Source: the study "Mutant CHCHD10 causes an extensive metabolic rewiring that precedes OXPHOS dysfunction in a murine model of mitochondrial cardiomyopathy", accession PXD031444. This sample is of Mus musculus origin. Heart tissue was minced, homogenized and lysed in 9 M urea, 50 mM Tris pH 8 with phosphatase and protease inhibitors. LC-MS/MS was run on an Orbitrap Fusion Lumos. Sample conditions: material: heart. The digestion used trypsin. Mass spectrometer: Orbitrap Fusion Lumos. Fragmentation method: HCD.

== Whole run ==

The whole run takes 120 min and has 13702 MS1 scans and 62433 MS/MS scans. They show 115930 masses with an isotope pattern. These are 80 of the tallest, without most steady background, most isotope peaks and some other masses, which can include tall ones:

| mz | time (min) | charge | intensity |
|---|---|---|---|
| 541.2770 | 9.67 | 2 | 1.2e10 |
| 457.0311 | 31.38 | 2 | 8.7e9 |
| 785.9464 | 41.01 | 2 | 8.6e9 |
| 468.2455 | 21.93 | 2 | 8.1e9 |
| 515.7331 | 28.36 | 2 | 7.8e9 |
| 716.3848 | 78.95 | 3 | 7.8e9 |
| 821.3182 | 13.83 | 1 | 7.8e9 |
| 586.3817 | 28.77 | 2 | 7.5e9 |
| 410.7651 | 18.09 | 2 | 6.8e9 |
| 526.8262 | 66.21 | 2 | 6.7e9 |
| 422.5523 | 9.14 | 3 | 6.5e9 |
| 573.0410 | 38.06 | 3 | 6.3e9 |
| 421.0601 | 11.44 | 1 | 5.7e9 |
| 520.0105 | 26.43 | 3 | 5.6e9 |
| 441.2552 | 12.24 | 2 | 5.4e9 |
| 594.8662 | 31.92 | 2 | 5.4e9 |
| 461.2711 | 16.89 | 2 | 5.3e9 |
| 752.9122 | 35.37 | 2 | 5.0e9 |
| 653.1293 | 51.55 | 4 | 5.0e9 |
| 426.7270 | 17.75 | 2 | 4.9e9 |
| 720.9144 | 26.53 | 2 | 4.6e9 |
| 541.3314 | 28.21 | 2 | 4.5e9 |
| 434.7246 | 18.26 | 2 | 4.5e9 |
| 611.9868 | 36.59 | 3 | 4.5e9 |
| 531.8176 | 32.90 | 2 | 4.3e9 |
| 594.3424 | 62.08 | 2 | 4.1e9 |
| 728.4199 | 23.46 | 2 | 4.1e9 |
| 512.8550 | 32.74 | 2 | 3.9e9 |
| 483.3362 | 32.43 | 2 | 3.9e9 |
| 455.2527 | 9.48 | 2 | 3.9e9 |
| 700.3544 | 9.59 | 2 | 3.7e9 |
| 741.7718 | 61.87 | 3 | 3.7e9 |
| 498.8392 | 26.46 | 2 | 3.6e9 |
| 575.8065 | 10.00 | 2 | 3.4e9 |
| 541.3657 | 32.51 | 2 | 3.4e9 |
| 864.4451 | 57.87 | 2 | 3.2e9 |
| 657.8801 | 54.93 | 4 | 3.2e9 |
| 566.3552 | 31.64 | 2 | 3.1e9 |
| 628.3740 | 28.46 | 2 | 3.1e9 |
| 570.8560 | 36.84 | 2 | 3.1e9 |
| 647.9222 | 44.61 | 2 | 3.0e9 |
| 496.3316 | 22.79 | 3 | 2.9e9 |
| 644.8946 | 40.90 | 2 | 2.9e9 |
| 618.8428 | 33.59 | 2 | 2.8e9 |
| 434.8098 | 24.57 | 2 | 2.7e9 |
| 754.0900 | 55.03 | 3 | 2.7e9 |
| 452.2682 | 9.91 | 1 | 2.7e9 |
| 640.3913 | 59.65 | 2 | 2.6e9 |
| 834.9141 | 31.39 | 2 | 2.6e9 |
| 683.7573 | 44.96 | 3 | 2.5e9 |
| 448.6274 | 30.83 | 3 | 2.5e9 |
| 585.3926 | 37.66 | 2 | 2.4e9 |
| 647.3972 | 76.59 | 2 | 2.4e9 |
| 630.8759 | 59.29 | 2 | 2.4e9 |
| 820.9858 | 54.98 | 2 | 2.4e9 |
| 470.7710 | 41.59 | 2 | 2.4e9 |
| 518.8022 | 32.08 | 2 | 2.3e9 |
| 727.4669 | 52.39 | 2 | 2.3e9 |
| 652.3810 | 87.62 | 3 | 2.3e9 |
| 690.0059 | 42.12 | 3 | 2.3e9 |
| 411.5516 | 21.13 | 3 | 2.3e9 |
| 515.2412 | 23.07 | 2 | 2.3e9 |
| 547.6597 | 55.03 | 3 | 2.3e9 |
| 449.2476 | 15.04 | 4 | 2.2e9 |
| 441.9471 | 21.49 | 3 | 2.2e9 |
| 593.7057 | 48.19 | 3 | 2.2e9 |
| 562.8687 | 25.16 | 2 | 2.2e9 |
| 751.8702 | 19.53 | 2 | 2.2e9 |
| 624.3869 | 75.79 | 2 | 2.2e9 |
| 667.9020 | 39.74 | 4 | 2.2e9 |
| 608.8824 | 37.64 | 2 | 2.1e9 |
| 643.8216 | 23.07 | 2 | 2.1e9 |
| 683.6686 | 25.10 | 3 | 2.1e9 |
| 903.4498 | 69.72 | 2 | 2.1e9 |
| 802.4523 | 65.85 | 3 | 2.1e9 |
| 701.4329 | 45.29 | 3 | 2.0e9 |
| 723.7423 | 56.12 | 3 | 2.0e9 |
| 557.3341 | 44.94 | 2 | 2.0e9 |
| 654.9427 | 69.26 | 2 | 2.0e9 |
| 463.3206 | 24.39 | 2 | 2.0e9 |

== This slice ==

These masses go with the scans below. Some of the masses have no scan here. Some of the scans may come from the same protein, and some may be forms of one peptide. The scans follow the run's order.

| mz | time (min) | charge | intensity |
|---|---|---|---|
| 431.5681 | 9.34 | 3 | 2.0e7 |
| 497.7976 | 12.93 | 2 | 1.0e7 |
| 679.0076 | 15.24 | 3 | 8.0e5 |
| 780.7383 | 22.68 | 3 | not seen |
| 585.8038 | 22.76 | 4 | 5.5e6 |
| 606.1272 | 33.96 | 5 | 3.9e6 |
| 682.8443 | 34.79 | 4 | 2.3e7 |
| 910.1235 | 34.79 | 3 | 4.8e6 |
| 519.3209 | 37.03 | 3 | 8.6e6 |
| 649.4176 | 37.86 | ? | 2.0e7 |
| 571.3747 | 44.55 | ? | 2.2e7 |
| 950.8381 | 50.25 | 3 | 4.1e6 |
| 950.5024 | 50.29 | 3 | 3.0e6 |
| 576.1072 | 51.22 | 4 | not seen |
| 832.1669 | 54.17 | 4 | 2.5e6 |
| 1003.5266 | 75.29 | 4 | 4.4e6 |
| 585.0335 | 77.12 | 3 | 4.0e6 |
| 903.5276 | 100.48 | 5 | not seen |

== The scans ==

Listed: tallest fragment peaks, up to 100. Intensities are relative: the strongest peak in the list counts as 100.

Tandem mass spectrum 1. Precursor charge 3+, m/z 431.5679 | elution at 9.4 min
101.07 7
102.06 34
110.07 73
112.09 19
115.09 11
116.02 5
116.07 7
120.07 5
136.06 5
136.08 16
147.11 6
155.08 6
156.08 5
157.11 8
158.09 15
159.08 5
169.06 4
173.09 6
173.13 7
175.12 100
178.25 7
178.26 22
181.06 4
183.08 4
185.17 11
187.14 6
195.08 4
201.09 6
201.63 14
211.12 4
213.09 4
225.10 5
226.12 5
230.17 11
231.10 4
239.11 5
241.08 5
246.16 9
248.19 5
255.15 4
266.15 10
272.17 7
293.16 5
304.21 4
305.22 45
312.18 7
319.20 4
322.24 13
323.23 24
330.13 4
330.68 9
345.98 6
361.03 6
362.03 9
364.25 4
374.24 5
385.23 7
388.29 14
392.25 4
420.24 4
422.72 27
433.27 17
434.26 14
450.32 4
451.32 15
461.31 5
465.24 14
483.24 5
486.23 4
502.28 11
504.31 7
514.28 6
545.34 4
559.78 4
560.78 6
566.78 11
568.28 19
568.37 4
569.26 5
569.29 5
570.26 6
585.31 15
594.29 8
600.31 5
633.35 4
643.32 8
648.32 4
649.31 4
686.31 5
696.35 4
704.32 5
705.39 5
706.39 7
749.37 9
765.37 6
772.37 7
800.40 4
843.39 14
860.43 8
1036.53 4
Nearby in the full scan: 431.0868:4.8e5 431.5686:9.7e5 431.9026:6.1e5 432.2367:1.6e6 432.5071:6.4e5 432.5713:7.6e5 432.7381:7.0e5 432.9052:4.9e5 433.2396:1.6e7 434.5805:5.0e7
Suggested sequence: (tmtpro)-QAEEEARR
Match probability: 99%
Competing matches: none
Source protein: Nexilin (Nexn, Q7TPW1)
Interpreted peaks: Imm-Q 101.07, Imm-E 102.06, Imm-R-17 112.09, y1-18 157.11, y1-17 158.09, y1 175.12, y3^2 201.63, y4^2 266.15, whole tag 305.22, internal AEE 330.13, y5^2 330.68, y3-17 385.23, b1 433.27, internal EEAR 486.23, b2 504.31, y4-17 514.28, y5-17 643.32, y6-17 772.37, y7-17 843.39, y7 860.43

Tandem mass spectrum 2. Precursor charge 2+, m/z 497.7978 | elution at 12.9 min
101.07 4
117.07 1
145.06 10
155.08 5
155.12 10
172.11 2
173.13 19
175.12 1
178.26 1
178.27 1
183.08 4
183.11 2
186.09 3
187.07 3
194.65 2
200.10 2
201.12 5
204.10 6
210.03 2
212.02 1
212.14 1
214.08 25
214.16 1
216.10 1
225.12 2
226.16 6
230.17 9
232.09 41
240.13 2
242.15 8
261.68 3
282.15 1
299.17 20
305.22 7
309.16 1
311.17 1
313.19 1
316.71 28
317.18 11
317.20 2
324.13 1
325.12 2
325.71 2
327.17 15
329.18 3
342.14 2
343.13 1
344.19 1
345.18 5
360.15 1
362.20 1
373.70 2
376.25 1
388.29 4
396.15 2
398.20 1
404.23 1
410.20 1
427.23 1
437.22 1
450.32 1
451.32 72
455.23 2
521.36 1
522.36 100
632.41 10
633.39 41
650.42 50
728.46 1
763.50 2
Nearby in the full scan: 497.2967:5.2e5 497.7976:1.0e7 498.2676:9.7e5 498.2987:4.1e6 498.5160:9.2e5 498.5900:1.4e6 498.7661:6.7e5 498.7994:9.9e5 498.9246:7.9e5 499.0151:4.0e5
Suggested sequence: SGSIQAK(tmtpro)
Match probability: 98%
Competing matches: none
Source protein: Nexilin (Nexn, Q7TPW1)
Interpreted peaks: Imm-Q 101.07, a2 117.07, b2 145.06, internal QA-28 172.11, internal SI-28 173.13, internal SI-18 183.11, internal QA 200.10, internal SI 201.12, a3 204.10, b3-18 214.08, internal IQ-28 214.16, b3 232.09, internal IQ 242.15, whole tag 305.22, internal SIQ-18 311.17, internal IQA 313.19, a4 317.18, b4-18 327.17, internal SIQ 329.18, b4 345.18, y1 451.32, b5-18 455.23, y2 522.36, y3-18 632.41, y3-17 633.39, y3 650.42, y4 763.50

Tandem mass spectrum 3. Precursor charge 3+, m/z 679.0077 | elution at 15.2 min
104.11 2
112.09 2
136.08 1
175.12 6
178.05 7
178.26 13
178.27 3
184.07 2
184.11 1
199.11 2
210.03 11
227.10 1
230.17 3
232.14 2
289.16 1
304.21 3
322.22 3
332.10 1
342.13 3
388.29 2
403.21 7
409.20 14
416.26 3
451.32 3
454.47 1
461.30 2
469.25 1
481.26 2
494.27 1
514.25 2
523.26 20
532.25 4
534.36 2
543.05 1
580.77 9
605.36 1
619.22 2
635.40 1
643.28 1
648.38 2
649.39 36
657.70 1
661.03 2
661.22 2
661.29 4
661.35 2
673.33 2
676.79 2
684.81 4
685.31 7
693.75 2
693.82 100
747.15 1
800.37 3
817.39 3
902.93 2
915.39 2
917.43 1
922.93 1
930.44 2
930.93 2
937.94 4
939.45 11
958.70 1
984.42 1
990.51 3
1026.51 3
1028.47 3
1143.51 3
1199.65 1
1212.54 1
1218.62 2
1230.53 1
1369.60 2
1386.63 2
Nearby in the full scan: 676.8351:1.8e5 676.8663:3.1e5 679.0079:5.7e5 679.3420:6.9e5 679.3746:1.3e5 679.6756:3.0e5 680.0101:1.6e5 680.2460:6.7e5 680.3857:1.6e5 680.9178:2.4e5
Suggested sequence: TK(tmtpro)DPEDLDREEGNGR
Match probability: 99%
Competing matches: none
Source protein: Nexilin (Nexn, Q7TPW1)
Interpreted peaks: Imm-R-17 112.09, y1 175.12, internal PE-28 199.11, internal PE 227.10, y2 232.14, internal DPE 342.13, y4 403.21, y7^2 409.20, y9^2 523.26, y5 532.25, b2 534.36, y10^2 580.77, y6-18 643.28, b3 649.39, y6 661.29, precursor-17^3 673.33, y12-18^2 684.81, y12-17^2 685.31, y12^2 693.82, y7-17 800.37, y7 817.39, y8-17 915.39, b6 990.51, y9-17 1028.47, y10-17 1143.51, b8 1218.62, y12-17 1369.60, y12 1386.63

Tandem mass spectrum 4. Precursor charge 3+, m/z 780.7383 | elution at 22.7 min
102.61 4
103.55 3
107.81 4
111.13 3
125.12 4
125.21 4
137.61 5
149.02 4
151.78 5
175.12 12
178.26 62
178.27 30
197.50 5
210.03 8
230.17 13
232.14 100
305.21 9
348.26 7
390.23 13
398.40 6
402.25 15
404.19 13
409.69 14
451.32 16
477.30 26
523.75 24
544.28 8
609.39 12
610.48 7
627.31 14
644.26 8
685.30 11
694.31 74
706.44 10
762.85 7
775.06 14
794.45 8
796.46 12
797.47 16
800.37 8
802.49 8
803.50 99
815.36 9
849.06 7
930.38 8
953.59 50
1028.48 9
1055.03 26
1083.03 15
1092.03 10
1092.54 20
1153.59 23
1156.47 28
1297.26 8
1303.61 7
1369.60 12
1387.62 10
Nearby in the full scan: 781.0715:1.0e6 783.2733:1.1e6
Suggested sequence: (tmtpro)-TK(tmtpro)DPEDLDREEGN(deam)GR
Match probability: 85%
Competing matches: something else, 15%
Source protein: Nexilin (Nexn, Q7TPW1)
Interpreted peaks: y1 175.12, y2 232.14, whole tag 305.21, y4 404.19, y7^2 409.69, b3^2 477.30, y9^2 523.75, y6-18 644.26, y12-18^2 685.30, y12^2 694.31, precursor-17^3 775.06, y7-18 800.37, b3 953.59, y9-18 1028.48, b13^2 1055.03, y12-18 1369.60, y12 1387.62

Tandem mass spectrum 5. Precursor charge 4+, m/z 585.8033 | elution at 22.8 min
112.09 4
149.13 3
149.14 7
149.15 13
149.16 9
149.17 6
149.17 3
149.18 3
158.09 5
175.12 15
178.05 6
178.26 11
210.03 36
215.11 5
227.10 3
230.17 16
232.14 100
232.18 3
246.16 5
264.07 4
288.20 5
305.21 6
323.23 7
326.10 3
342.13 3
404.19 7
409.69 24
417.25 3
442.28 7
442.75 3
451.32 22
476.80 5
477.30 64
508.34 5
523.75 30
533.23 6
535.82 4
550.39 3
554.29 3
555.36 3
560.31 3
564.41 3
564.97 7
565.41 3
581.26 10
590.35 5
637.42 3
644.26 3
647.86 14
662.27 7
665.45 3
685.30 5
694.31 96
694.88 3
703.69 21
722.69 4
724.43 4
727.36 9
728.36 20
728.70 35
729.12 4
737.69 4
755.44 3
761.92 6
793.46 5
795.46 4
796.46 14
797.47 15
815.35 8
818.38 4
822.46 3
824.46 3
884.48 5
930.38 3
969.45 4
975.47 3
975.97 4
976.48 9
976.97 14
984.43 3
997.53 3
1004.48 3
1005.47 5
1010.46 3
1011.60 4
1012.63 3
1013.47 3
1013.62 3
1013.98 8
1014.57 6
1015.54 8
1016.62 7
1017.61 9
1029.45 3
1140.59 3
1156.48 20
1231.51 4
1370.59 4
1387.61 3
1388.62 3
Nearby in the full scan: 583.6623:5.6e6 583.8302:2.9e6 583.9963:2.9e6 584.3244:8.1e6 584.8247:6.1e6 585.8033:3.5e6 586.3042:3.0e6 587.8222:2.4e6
The same neutral mass as scan 4, at another charge and at about the same time. The peaks in common include scan 4's b3^2, y1, y2, y4, y7^2, y9^2, y12 and y12^2.
Suggested sequence: (tmtpro)-TK(tmtpro)DPEDLDREEGN(deam)GR
Match probability: 99%
Competing matches: none
Source protein: Nexilin (Nexn, Q7TPW1)
Interpreted peaks: Imm-R-17 112.09, y1-17 158.09, y1 175.12, y2-17 215.11, internal PE 227.10, y2 232.14, whole tag 305.21, internal DPE 342.13, y4 404.19, y7^2 409.69, b3^2 477.30, y9^2 523.75, y5 533.23, b9^3 560.31, y10^2 581.26, b5^2 590.35, y6-18 644.26, b6^2 647.86, y6 662.27, y12-18^2 685.30, y12^2 694.31, b13^3 703.69, b14^3 722.69, b8^2 761.92, y7 818.38, b12^2 997.53, y9-17 1029.45, y12-17 1370.59, y12 1387.61, y12 13C 1388.62

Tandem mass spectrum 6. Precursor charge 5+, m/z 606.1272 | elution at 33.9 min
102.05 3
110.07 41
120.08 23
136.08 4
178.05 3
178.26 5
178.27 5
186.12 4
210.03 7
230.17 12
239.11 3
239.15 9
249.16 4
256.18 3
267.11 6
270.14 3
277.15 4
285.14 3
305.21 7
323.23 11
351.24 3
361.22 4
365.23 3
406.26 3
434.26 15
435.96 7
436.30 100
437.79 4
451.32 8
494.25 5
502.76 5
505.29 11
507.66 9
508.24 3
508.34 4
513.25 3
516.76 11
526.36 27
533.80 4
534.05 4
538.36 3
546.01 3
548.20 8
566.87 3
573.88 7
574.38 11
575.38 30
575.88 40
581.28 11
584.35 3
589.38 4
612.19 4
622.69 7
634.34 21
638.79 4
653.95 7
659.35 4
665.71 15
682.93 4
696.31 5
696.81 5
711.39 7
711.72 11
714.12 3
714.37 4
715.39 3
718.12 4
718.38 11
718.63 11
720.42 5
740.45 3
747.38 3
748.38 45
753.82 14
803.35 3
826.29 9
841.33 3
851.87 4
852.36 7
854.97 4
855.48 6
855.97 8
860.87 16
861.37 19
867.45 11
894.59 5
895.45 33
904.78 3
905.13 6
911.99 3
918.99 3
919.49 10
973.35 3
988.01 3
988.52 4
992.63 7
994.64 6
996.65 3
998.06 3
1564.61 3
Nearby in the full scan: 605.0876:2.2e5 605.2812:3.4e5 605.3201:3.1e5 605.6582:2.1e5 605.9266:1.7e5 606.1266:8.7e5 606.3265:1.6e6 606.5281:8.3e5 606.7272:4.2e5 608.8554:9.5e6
Suggested sequence: (tmtpro)-EAENFHEDDDVDVRPAK(tmtpro)K(tmtpro)
Match probability: 99%
Competing matches: none
Source protein: Nexilin (Nexn, Q7TPW1)
Interpreted peaks: Imm-E 102.05, Imm-H 110.07, Imm-F 120.08, internal HE-28 239.11, internal VR 256.18, internal HE 267.11, internal FH 285.14, whole tag 305.21, y4^3 351.24, a1 406.26, b1 434.26, y6^3 436.30, y1 451.32, b2 505.29, y8^3 507.66, b6-17^2 508.24, b6^2 516.76, y4^2 526.36, y9^3 546.01, b7^2 581.28, y10^3 584.35, y11^3 622.69, b3 634.34, b8^2 638.79, y6^2 653.95, y12^3 665.71, b9^2 696.31, b9^2 13C 696.81, y13^3 711.39, y13^3 13C 711.72, b4 748.38, b10^2 753.82, b11^2 803.35, b12-18^2 851.87, b12-17^2 852.36, b12^2 860.87, b12^2 13C 861.37, a5 867.45, b5 895.45, y12^2 998.06

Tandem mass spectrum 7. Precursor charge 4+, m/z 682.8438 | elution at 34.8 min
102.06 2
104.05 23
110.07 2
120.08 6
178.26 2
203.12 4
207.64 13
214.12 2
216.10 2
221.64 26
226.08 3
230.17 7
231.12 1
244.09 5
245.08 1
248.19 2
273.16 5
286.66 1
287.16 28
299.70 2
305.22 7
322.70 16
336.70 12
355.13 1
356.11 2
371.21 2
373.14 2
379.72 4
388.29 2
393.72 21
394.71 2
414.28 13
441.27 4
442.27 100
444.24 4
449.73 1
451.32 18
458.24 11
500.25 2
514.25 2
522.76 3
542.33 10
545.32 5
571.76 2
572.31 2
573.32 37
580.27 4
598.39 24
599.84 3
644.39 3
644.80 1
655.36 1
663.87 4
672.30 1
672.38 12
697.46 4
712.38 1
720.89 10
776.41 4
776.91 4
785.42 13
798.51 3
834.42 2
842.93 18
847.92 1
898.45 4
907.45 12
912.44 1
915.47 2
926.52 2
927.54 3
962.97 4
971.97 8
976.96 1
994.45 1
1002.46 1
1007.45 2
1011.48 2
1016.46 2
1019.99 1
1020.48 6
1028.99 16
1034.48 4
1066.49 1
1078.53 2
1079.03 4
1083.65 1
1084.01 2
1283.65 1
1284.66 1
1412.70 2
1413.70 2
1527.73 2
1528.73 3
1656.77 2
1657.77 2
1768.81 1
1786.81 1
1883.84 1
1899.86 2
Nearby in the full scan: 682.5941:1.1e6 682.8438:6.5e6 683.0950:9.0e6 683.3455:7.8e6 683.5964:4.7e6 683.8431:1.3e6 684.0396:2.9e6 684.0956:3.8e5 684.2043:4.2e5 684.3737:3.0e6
Suggested sequence: (tmtpro)-HMVNEEDENQDRETVFK(tmtpro)
Match probability: 99%
Competing matches: none
Source protein: Nexilin (Nexn, Q7TPW1)
Interpreted peaks: Imm-E 102.06, Imm-M 104.05, Imm-H 110.07, Imm-F 120.08, internal MV-28 203.12, internal VN 214.12, internal NE-28 216.10, b1^2 221.64, internal NE-18 226.08, internal MV 231.12, internal NE 244.09, internal ED 245.08, b2^2 287.16, y2^2 299.70, whole tag 305.22, b3^2 336.70, internal NEE-18 355.13, internal NEE 373.14, b4^2 393.72, a1 414.28, b1 442.27, b5-17^2 449.73, y1 451.32, b5^2 458.24, b6-17^2 514.25, b6^2 522.76, y6^2 542.33, a2 545.32, b7-17^2 571.76, b2 573.32, b7^2 580.27, y2 598.39, y7^2 599.84, a3 644.39, b8^2 644.80, y8-17^2 655.36, y8^2 663.87, b3 672.38, y3 697.46, y9-17^2 712.38, y9^2 720.89, y10-18^2 776.41, y10-18^2 13C 776.91, y10^2 785.42, y4 798.51, y11-17^2 834.42, y11^2 842.93, b5-17 898.45, y12^2 907.45, b5 915.47, y13-18^2 962.97, y13^2 971.97, b14-18^2 1007.45, b14^2 1016.46, y14-18^2 1019.99, y14-17^2 1020.48, y14^2 1028.99, y15^2 1078.53, y15^2 13C 1079.03, y6 1083.65

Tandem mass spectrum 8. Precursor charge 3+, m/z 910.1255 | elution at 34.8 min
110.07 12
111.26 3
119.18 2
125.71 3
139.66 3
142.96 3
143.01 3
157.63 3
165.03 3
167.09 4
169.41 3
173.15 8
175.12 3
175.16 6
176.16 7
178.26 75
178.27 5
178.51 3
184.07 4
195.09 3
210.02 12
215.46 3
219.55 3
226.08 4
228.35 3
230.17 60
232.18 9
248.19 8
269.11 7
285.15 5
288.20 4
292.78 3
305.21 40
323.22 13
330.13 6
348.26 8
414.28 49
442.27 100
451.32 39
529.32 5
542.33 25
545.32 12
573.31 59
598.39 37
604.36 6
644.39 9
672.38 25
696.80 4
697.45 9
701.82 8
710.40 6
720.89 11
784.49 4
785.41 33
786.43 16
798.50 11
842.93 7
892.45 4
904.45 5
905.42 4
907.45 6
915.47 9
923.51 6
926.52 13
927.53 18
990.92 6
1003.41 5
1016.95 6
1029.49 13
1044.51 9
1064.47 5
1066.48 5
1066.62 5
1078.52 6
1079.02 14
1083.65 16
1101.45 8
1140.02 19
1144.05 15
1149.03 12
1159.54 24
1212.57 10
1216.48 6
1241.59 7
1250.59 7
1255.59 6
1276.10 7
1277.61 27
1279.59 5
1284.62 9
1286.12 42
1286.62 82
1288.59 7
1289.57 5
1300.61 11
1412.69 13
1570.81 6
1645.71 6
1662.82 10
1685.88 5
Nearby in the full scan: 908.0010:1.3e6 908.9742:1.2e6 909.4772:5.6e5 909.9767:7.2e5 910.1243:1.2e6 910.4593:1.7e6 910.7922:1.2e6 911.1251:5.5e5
The same neutral mass as scan 7, in a different charge state and at about the same time. The peaks in common include scan 7's y4, y6, y6^2, y9^2, y10^2, y11^2, y12^2 and y15^2.
Suggested sequence: (tmtpro)-HMVNEEDENQDRETVFK(tmtpro)
Match probability: 99%
Competing matches: none
Source protein: Nexilin (Nexn, Q7TPW1)
Interpreted peaks: Imm-H 110.07, whole tag 305.21, a1 414.28, b1 442.27, y1 451.32, y6^2 542.33, a2 545.32, b2 573.31, y2 598.39, a3 644.39, b3 672.38, y3 697.45, b9^2 701.82, y9^2 720.89, y10^2 785.41, b4 786.43, y4 798.50, y11^2 842.93, precursor-17^3 904.45, y12^2 907.45, b5 915.47, b6 1044.51, y6-17 1066.62, y15^2 1078.52, y15^2 13C 1079.02, y6 1083.65, y16^2 1144.05, b7 1159.54, b8 1288.59, b11 1645.71

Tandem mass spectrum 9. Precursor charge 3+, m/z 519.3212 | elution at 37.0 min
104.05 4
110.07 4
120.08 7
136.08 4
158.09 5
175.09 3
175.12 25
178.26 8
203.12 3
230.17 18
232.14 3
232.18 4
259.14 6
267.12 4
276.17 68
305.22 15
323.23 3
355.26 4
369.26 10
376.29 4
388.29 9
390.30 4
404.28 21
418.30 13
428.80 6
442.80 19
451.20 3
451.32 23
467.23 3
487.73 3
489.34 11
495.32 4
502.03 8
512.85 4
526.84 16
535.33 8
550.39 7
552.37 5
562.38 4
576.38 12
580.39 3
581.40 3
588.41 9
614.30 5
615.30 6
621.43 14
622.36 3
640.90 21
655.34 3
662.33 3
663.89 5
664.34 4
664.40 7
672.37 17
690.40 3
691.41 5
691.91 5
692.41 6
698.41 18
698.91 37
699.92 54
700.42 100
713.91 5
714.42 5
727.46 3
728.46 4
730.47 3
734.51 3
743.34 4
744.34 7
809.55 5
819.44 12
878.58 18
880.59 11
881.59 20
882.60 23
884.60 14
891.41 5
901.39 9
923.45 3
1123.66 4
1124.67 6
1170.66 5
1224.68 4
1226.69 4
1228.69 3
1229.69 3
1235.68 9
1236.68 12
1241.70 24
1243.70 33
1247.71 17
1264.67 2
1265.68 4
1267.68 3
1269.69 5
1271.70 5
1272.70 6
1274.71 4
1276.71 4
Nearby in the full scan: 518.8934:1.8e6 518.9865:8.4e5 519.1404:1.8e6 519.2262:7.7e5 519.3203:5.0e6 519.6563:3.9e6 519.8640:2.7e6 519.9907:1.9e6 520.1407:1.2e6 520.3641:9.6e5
Suggested sequence: (tmtpro)-K(tmtpro)FPAVETR
Match probability: 99%
Competing matches: none
Source protein: Nck-associated protein 1 (Nckap1, P28660)
Interpreted peaks: Imm-F 120.08, y1-17 158.09, y1 175.12, y2-17 259.14, y2 276.17, whole tag 305.22, b1^2 369.26, b2^2 442.80, b4^2 526.84, b5^2 576.38, b6^2 640.90, y6-17 655.34, y6 672.37, y7 819.44

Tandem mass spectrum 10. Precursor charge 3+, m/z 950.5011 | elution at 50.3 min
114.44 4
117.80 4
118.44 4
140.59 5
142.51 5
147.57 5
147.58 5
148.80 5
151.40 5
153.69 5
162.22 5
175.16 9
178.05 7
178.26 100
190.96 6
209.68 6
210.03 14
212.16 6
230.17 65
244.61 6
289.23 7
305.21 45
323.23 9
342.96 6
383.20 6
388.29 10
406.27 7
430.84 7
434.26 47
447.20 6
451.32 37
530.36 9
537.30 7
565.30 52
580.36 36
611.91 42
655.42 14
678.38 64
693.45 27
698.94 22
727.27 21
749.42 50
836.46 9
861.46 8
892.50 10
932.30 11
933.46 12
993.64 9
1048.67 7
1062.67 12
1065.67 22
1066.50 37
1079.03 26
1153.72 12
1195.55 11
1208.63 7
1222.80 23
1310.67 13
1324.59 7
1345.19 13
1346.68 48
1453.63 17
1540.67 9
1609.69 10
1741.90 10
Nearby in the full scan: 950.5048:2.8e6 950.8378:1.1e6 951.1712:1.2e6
Suggested sequence: (tmtpro)-EMLASDDEEESSPK(tmtpro)IEK(tmtpro)
Match probability: 99%
Competing matches: none
Source protein: Nexilin (Nexn, Q7TPW1)
Interpreted peaks: whole tag 305.21, a1 406.27, b1 434.26, y1 451.32, internal PK(tmtpro) 530.36, a2 537.30, b2 565.30, y2 580.36, y5^2 611.91, y6^2 655.42, b3 678.38, y3 693.45, y7^2 698.94, b4 749.42, b5 836.46, y10^2 892.50, b7 1066.50, b14^2 1079.03, b8 1195.55, y16^2 1208.63, y5 1222.80, b9 1324.59, b10 1453.63, b11 1540.67, b12-18 1609.69

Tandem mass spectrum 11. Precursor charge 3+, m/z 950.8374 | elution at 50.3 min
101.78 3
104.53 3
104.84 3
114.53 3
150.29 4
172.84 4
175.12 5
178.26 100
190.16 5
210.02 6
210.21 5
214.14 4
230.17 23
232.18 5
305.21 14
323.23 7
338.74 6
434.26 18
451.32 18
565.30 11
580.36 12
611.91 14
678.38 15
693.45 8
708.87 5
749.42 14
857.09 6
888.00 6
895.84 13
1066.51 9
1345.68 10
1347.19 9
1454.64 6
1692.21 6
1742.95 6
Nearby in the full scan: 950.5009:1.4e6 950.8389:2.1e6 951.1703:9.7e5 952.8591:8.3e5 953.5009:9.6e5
Suggested sequence: (tmtpro)-EMLASDDEEESSPK(tmtpro)IEK(tmtpro) with an M+1 precursor
Match probability: 99%
Competing matches: none
Source protein: Nexilin (Nexn, Q7TPW1)
Interpreted peaks: whole tag 305.21, b1 434.26, y1 451.32, b2 565.30, y2 580.36, y5^2 611.91, b3 678.38, y3 693.45, b4 749.42, b7 1066.51

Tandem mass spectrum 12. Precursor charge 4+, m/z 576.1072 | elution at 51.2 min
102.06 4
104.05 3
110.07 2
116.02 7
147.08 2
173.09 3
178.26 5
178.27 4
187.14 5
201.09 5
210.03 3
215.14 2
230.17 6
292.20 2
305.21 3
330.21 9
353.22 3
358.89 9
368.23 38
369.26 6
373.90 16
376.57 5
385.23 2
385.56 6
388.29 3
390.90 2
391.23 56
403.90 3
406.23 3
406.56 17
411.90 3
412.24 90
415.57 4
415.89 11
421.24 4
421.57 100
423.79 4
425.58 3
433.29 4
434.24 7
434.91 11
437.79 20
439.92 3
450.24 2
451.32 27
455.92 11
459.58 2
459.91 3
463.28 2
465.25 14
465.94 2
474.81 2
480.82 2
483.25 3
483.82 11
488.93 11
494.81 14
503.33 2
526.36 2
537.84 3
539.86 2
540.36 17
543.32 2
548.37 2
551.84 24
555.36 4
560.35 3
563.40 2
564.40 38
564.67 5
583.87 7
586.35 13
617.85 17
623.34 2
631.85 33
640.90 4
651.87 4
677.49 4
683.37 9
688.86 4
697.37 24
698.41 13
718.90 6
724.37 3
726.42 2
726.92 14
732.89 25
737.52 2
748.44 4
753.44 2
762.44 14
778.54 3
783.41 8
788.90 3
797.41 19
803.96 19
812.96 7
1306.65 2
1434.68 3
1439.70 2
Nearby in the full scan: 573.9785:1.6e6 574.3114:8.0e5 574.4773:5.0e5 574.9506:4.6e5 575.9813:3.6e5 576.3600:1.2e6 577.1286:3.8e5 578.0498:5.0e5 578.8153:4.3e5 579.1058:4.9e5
Suggested sequence: (tmtpro)-GK(tmtpro)ATISNDGATILK(tmtpro)
Match probability: 90%
Competing matches: (tmtpro)-K(tmtpro)GATISNDGATILK(tmtpro), 5%
Source protein: T-complex protein 1 subunit eta (Cct7, P80313)
Interpreted peaks, assuming the first: whole tag 305.21, b3^2 433.29, y1 451.32, b4-18^2 474.81, b4^2 483.82, b5^2 540.36, y2 564.40, b6^2 583.87, b7^2 640.90, y3 677.49, b8^2 698.41, b9^2 726.92, b10-18^2 753.44, b10^2 762.44, y4 778.54, b11-18^2 803.96, b11^2 812.96

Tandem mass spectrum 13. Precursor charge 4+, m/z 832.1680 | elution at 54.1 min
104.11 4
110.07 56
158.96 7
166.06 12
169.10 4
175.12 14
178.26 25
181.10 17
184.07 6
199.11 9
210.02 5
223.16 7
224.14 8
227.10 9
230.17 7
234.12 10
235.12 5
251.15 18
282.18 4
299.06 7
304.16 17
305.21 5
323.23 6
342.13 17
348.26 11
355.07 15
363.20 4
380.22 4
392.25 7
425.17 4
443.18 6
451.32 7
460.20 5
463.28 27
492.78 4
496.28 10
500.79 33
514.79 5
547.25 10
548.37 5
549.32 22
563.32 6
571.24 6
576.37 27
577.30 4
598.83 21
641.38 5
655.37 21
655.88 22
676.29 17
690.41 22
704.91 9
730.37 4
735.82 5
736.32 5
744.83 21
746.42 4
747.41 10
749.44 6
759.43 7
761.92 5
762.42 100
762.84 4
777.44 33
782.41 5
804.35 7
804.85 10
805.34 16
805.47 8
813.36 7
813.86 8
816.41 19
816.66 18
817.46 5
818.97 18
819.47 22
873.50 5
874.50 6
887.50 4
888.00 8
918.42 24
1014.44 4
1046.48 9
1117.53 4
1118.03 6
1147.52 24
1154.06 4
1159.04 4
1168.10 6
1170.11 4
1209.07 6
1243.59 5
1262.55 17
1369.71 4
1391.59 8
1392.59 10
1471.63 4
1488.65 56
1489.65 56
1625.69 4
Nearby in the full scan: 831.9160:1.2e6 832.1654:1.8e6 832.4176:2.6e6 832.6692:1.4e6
Suggested sequence: (tmtpro)-SAINSPM(ox)APALVDIHPEDTQLEENEER
Match probability: 90%
Competing matches: none
Source protein: Beta-parvin (Parvb, Q9ES46)
Interpreted peaks: Imm-H 110.07, y1 175.12, internal PAL 282.18, y2 304.16, whole tag 305.21, internal PED 342.13, b1 392.25, internal PEDT 443.18, b2 463.28, internal PALVD 496.28, y4 547.25, a3 548.37, internal PEDTQ 571.24, b3 576.37, y5 676.29, b4 690.41, y12-18^2 735.82, y12-18^2 13C 736.32, y12^2 744.83, a5 749.44, b5-18 759.43, b5 777.44, y13-18^2 804.35, y13-17^2 804.85, y6 805.34, y13^2 813.36, y13^2 13C 813.86, b6 874.50, y7 918.42, y8 1046.48, y19^2 1117.53, y19^2 13C 1118.03, y9 1147.52, y10 1262.55, y11 1391.59, y11 13C 1392.59, y12-17 1471.63, y12 1488.65, y12 13C 1489.65, y13 1625.69

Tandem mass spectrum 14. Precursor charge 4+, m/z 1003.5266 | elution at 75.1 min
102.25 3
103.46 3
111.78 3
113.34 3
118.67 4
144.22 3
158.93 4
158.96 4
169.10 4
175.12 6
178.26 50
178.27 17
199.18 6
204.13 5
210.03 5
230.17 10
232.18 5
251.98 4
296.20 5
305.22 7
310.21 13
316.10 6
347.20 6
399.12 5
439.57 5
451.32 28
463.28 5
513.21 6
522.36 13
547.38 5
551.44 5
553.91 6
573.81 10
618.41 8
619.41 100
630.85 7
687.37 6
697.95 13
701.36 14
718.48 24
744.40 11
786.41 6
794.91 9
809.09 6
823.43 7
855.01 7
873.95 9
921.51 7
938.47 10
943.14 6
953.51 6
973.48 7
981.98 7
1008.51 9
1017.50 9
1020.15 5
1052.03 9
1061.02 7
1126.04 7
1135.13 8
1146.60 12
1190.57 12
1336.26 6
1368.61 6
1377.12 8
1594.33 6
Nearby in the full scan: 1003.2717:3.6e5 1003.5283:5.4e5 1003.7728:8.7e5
Suggested sequence: (tmtpro)-RAEQIEDINNTGTESASEEGDDSLLITVVPAK(tmtpro) with an M+1 precursor
Match probability: 90%
Competing matches: none
Source protein: Nexilin (Nexn, Q7TPW1)
Interpreted peaks: internal PA 169.10, internal VVP 296.20, whole tag 305.22, y3^2 310.21, y1 451.32, y2 522.36, b7^2 573.81, y3 619.41, b9^2 687.37, y4 718.48, b10^2 744.40, b11-17^2 786.41, b11^2 794.91, b12^2 823.43, b13^2 873.95, b14^2 938.47, b15-17^2 973.48, b15^2 981.98, b16-18^2 1008.51, b16^2 1017.50, b17-18^2 1052.03, b17^2 1061.02, b7 1146.60, b23-17^2 1368.61, b23^2 1377.12

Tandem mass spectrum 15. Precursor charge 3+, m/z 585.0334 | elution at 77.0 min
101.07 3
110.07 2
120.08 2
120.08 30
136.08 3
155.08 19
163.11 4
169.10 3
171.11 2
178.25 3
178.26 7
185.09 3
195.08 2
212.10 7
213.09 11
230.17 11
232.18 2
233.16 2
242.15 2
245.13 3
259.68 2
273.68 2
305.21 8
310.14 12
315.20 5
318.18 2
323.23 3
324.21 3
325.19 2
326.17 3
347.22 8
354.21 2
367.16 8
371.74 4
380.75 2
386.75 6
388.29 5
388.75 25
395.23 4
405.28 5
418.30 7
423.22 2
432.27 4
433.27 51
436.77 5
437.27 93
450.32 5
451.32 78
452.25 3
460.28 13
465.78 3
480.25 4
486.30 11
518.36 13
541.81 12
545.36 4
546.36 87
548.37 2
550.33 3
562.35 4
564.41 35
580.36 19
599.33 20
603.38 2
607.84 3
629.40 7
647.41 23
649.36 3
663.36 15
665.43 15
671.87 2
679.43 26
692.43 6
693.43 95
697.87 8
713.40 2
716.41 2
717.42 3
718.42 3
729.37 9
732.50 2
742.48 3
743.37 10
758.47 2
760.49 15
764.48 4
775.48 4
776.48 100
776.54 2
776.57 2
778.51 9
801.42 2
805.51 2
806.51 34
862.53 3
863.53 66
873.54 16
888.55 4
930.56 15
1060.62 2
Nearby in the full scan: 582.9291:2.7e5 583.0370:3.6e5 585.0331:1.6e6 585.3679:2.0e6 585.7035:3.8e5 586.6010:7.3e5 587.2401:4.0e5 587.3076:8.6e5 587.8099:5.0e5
Suggested sequence: (tmtpro)-LQTLQTALEK(tmtpro)
Match probability: 90%
Competing matches: none
Source protein: Homeobox protein cut-like 1 (Cux1, P53564)
Interpreted peaks: Imm-Q 101.07, whole tag 305.21, b1 418.30, y5^2 433.27, y1 451.32, a2 518.36, b2 546.36, y2-18 562.35, y2 580.36, b3-18 629.40, b3 647.41, a4 732.50, b4-18 742.48, b4 760.49, y4 764.48, b5 888.55, b7 1060.62

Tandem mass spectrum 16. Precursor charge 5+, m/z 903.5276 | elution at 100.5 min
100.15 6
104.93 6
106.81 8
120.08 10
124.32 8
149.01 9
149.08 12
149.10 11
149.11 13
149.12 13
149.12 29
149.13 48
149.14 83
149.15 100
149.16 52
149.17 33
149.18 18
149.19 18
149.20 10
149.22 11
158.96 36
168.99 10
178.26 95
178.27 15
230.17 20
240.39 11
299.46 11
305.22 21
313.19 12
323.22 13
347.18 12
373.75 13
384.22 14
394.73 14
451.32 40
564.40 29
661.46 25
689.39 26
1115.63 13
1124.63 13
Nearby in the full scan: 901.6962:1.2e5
Suggested sequence: unidentified

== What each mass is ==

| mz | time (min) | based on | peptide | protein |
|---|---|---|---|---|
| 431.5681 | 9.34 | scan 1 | (tmtpro)-QAEEEARR | Nexn |
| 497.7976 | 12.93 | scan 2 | SGSIQAK(tmtpro) | Nexn |
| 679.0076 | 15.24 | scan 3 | TK(tmtpro)DPEDLDREEGNGR | Nexn |
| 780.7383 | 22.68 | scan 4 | (tmtpro)-TK(tmtpro)DPEDLDREEGN(deam)GR | Nexn |
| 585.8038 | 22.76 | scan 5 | (tmtpro)-TK(tmtpro)DPEDLDREEGN(deam)GR | Nexn |
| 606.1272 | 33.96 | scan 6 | (tmtpro)-EAENFHEDDDVDVRPAK(tmtpro)K(tmtpro) | Nexn |
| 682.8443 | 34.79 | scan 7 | (tmtpro)-HMVNEEDENQDRETVFK(tmtpro) | Nexn |
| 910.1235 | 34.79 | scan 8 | (tmtpro)-HMVNEEDENQDRETVFK(tmtpro) | Nexn |
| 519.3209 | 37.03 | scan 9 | (tmtpro)-K(tmtpro)FPAVETR | Nckap1 |
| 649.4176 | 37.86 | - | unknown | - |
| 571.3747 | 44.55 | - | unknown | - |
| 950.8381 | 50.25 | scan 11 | (tmtpro)-EMLASDDEEESSPK(tmtpro)IEK(tmtpro) with an M+1 precursor | Nexn |
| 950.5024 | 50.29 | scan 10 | (tmtpro)-EMLASDDEEESSPK(tmtpro)IEK(tmtpro) | Nexn |
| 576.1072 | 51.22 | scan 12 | (tmtpro)-GK(tmtpro)ATISNDGATILK(tmtpro) | Cct7 |
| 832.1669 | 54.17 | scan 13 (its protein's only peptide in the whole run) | (tmtpro)-SAINSPM(ox)APALVDIHPEDTQLEENEER | Parvb (rests on one peptide) |
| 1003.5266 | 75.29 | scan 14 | (tmtpro)-RAEQIEDINNTGTESASEEGDDSLLITVVPAK(tmtpro) with an M+1 precursor | Nexn |
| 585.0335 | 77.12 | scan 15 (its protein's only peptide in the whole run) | (tmtpro)-LQTLQTALEK(tmtpro) | Cux1 (rests on one peptide) |
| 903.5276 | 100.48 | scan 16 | unknown | - |

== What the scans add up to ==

- Scans 1, 2, 3, 4, 5, 6, 7, 8, 10, 11 and 14: 7 peptides of Nexilin (Nexn, Q7TPW1). These scans cover residues 12-28, 82-113, 121-135, 196-203, 218-234, 371-377 and 416-433 of its 607 residues.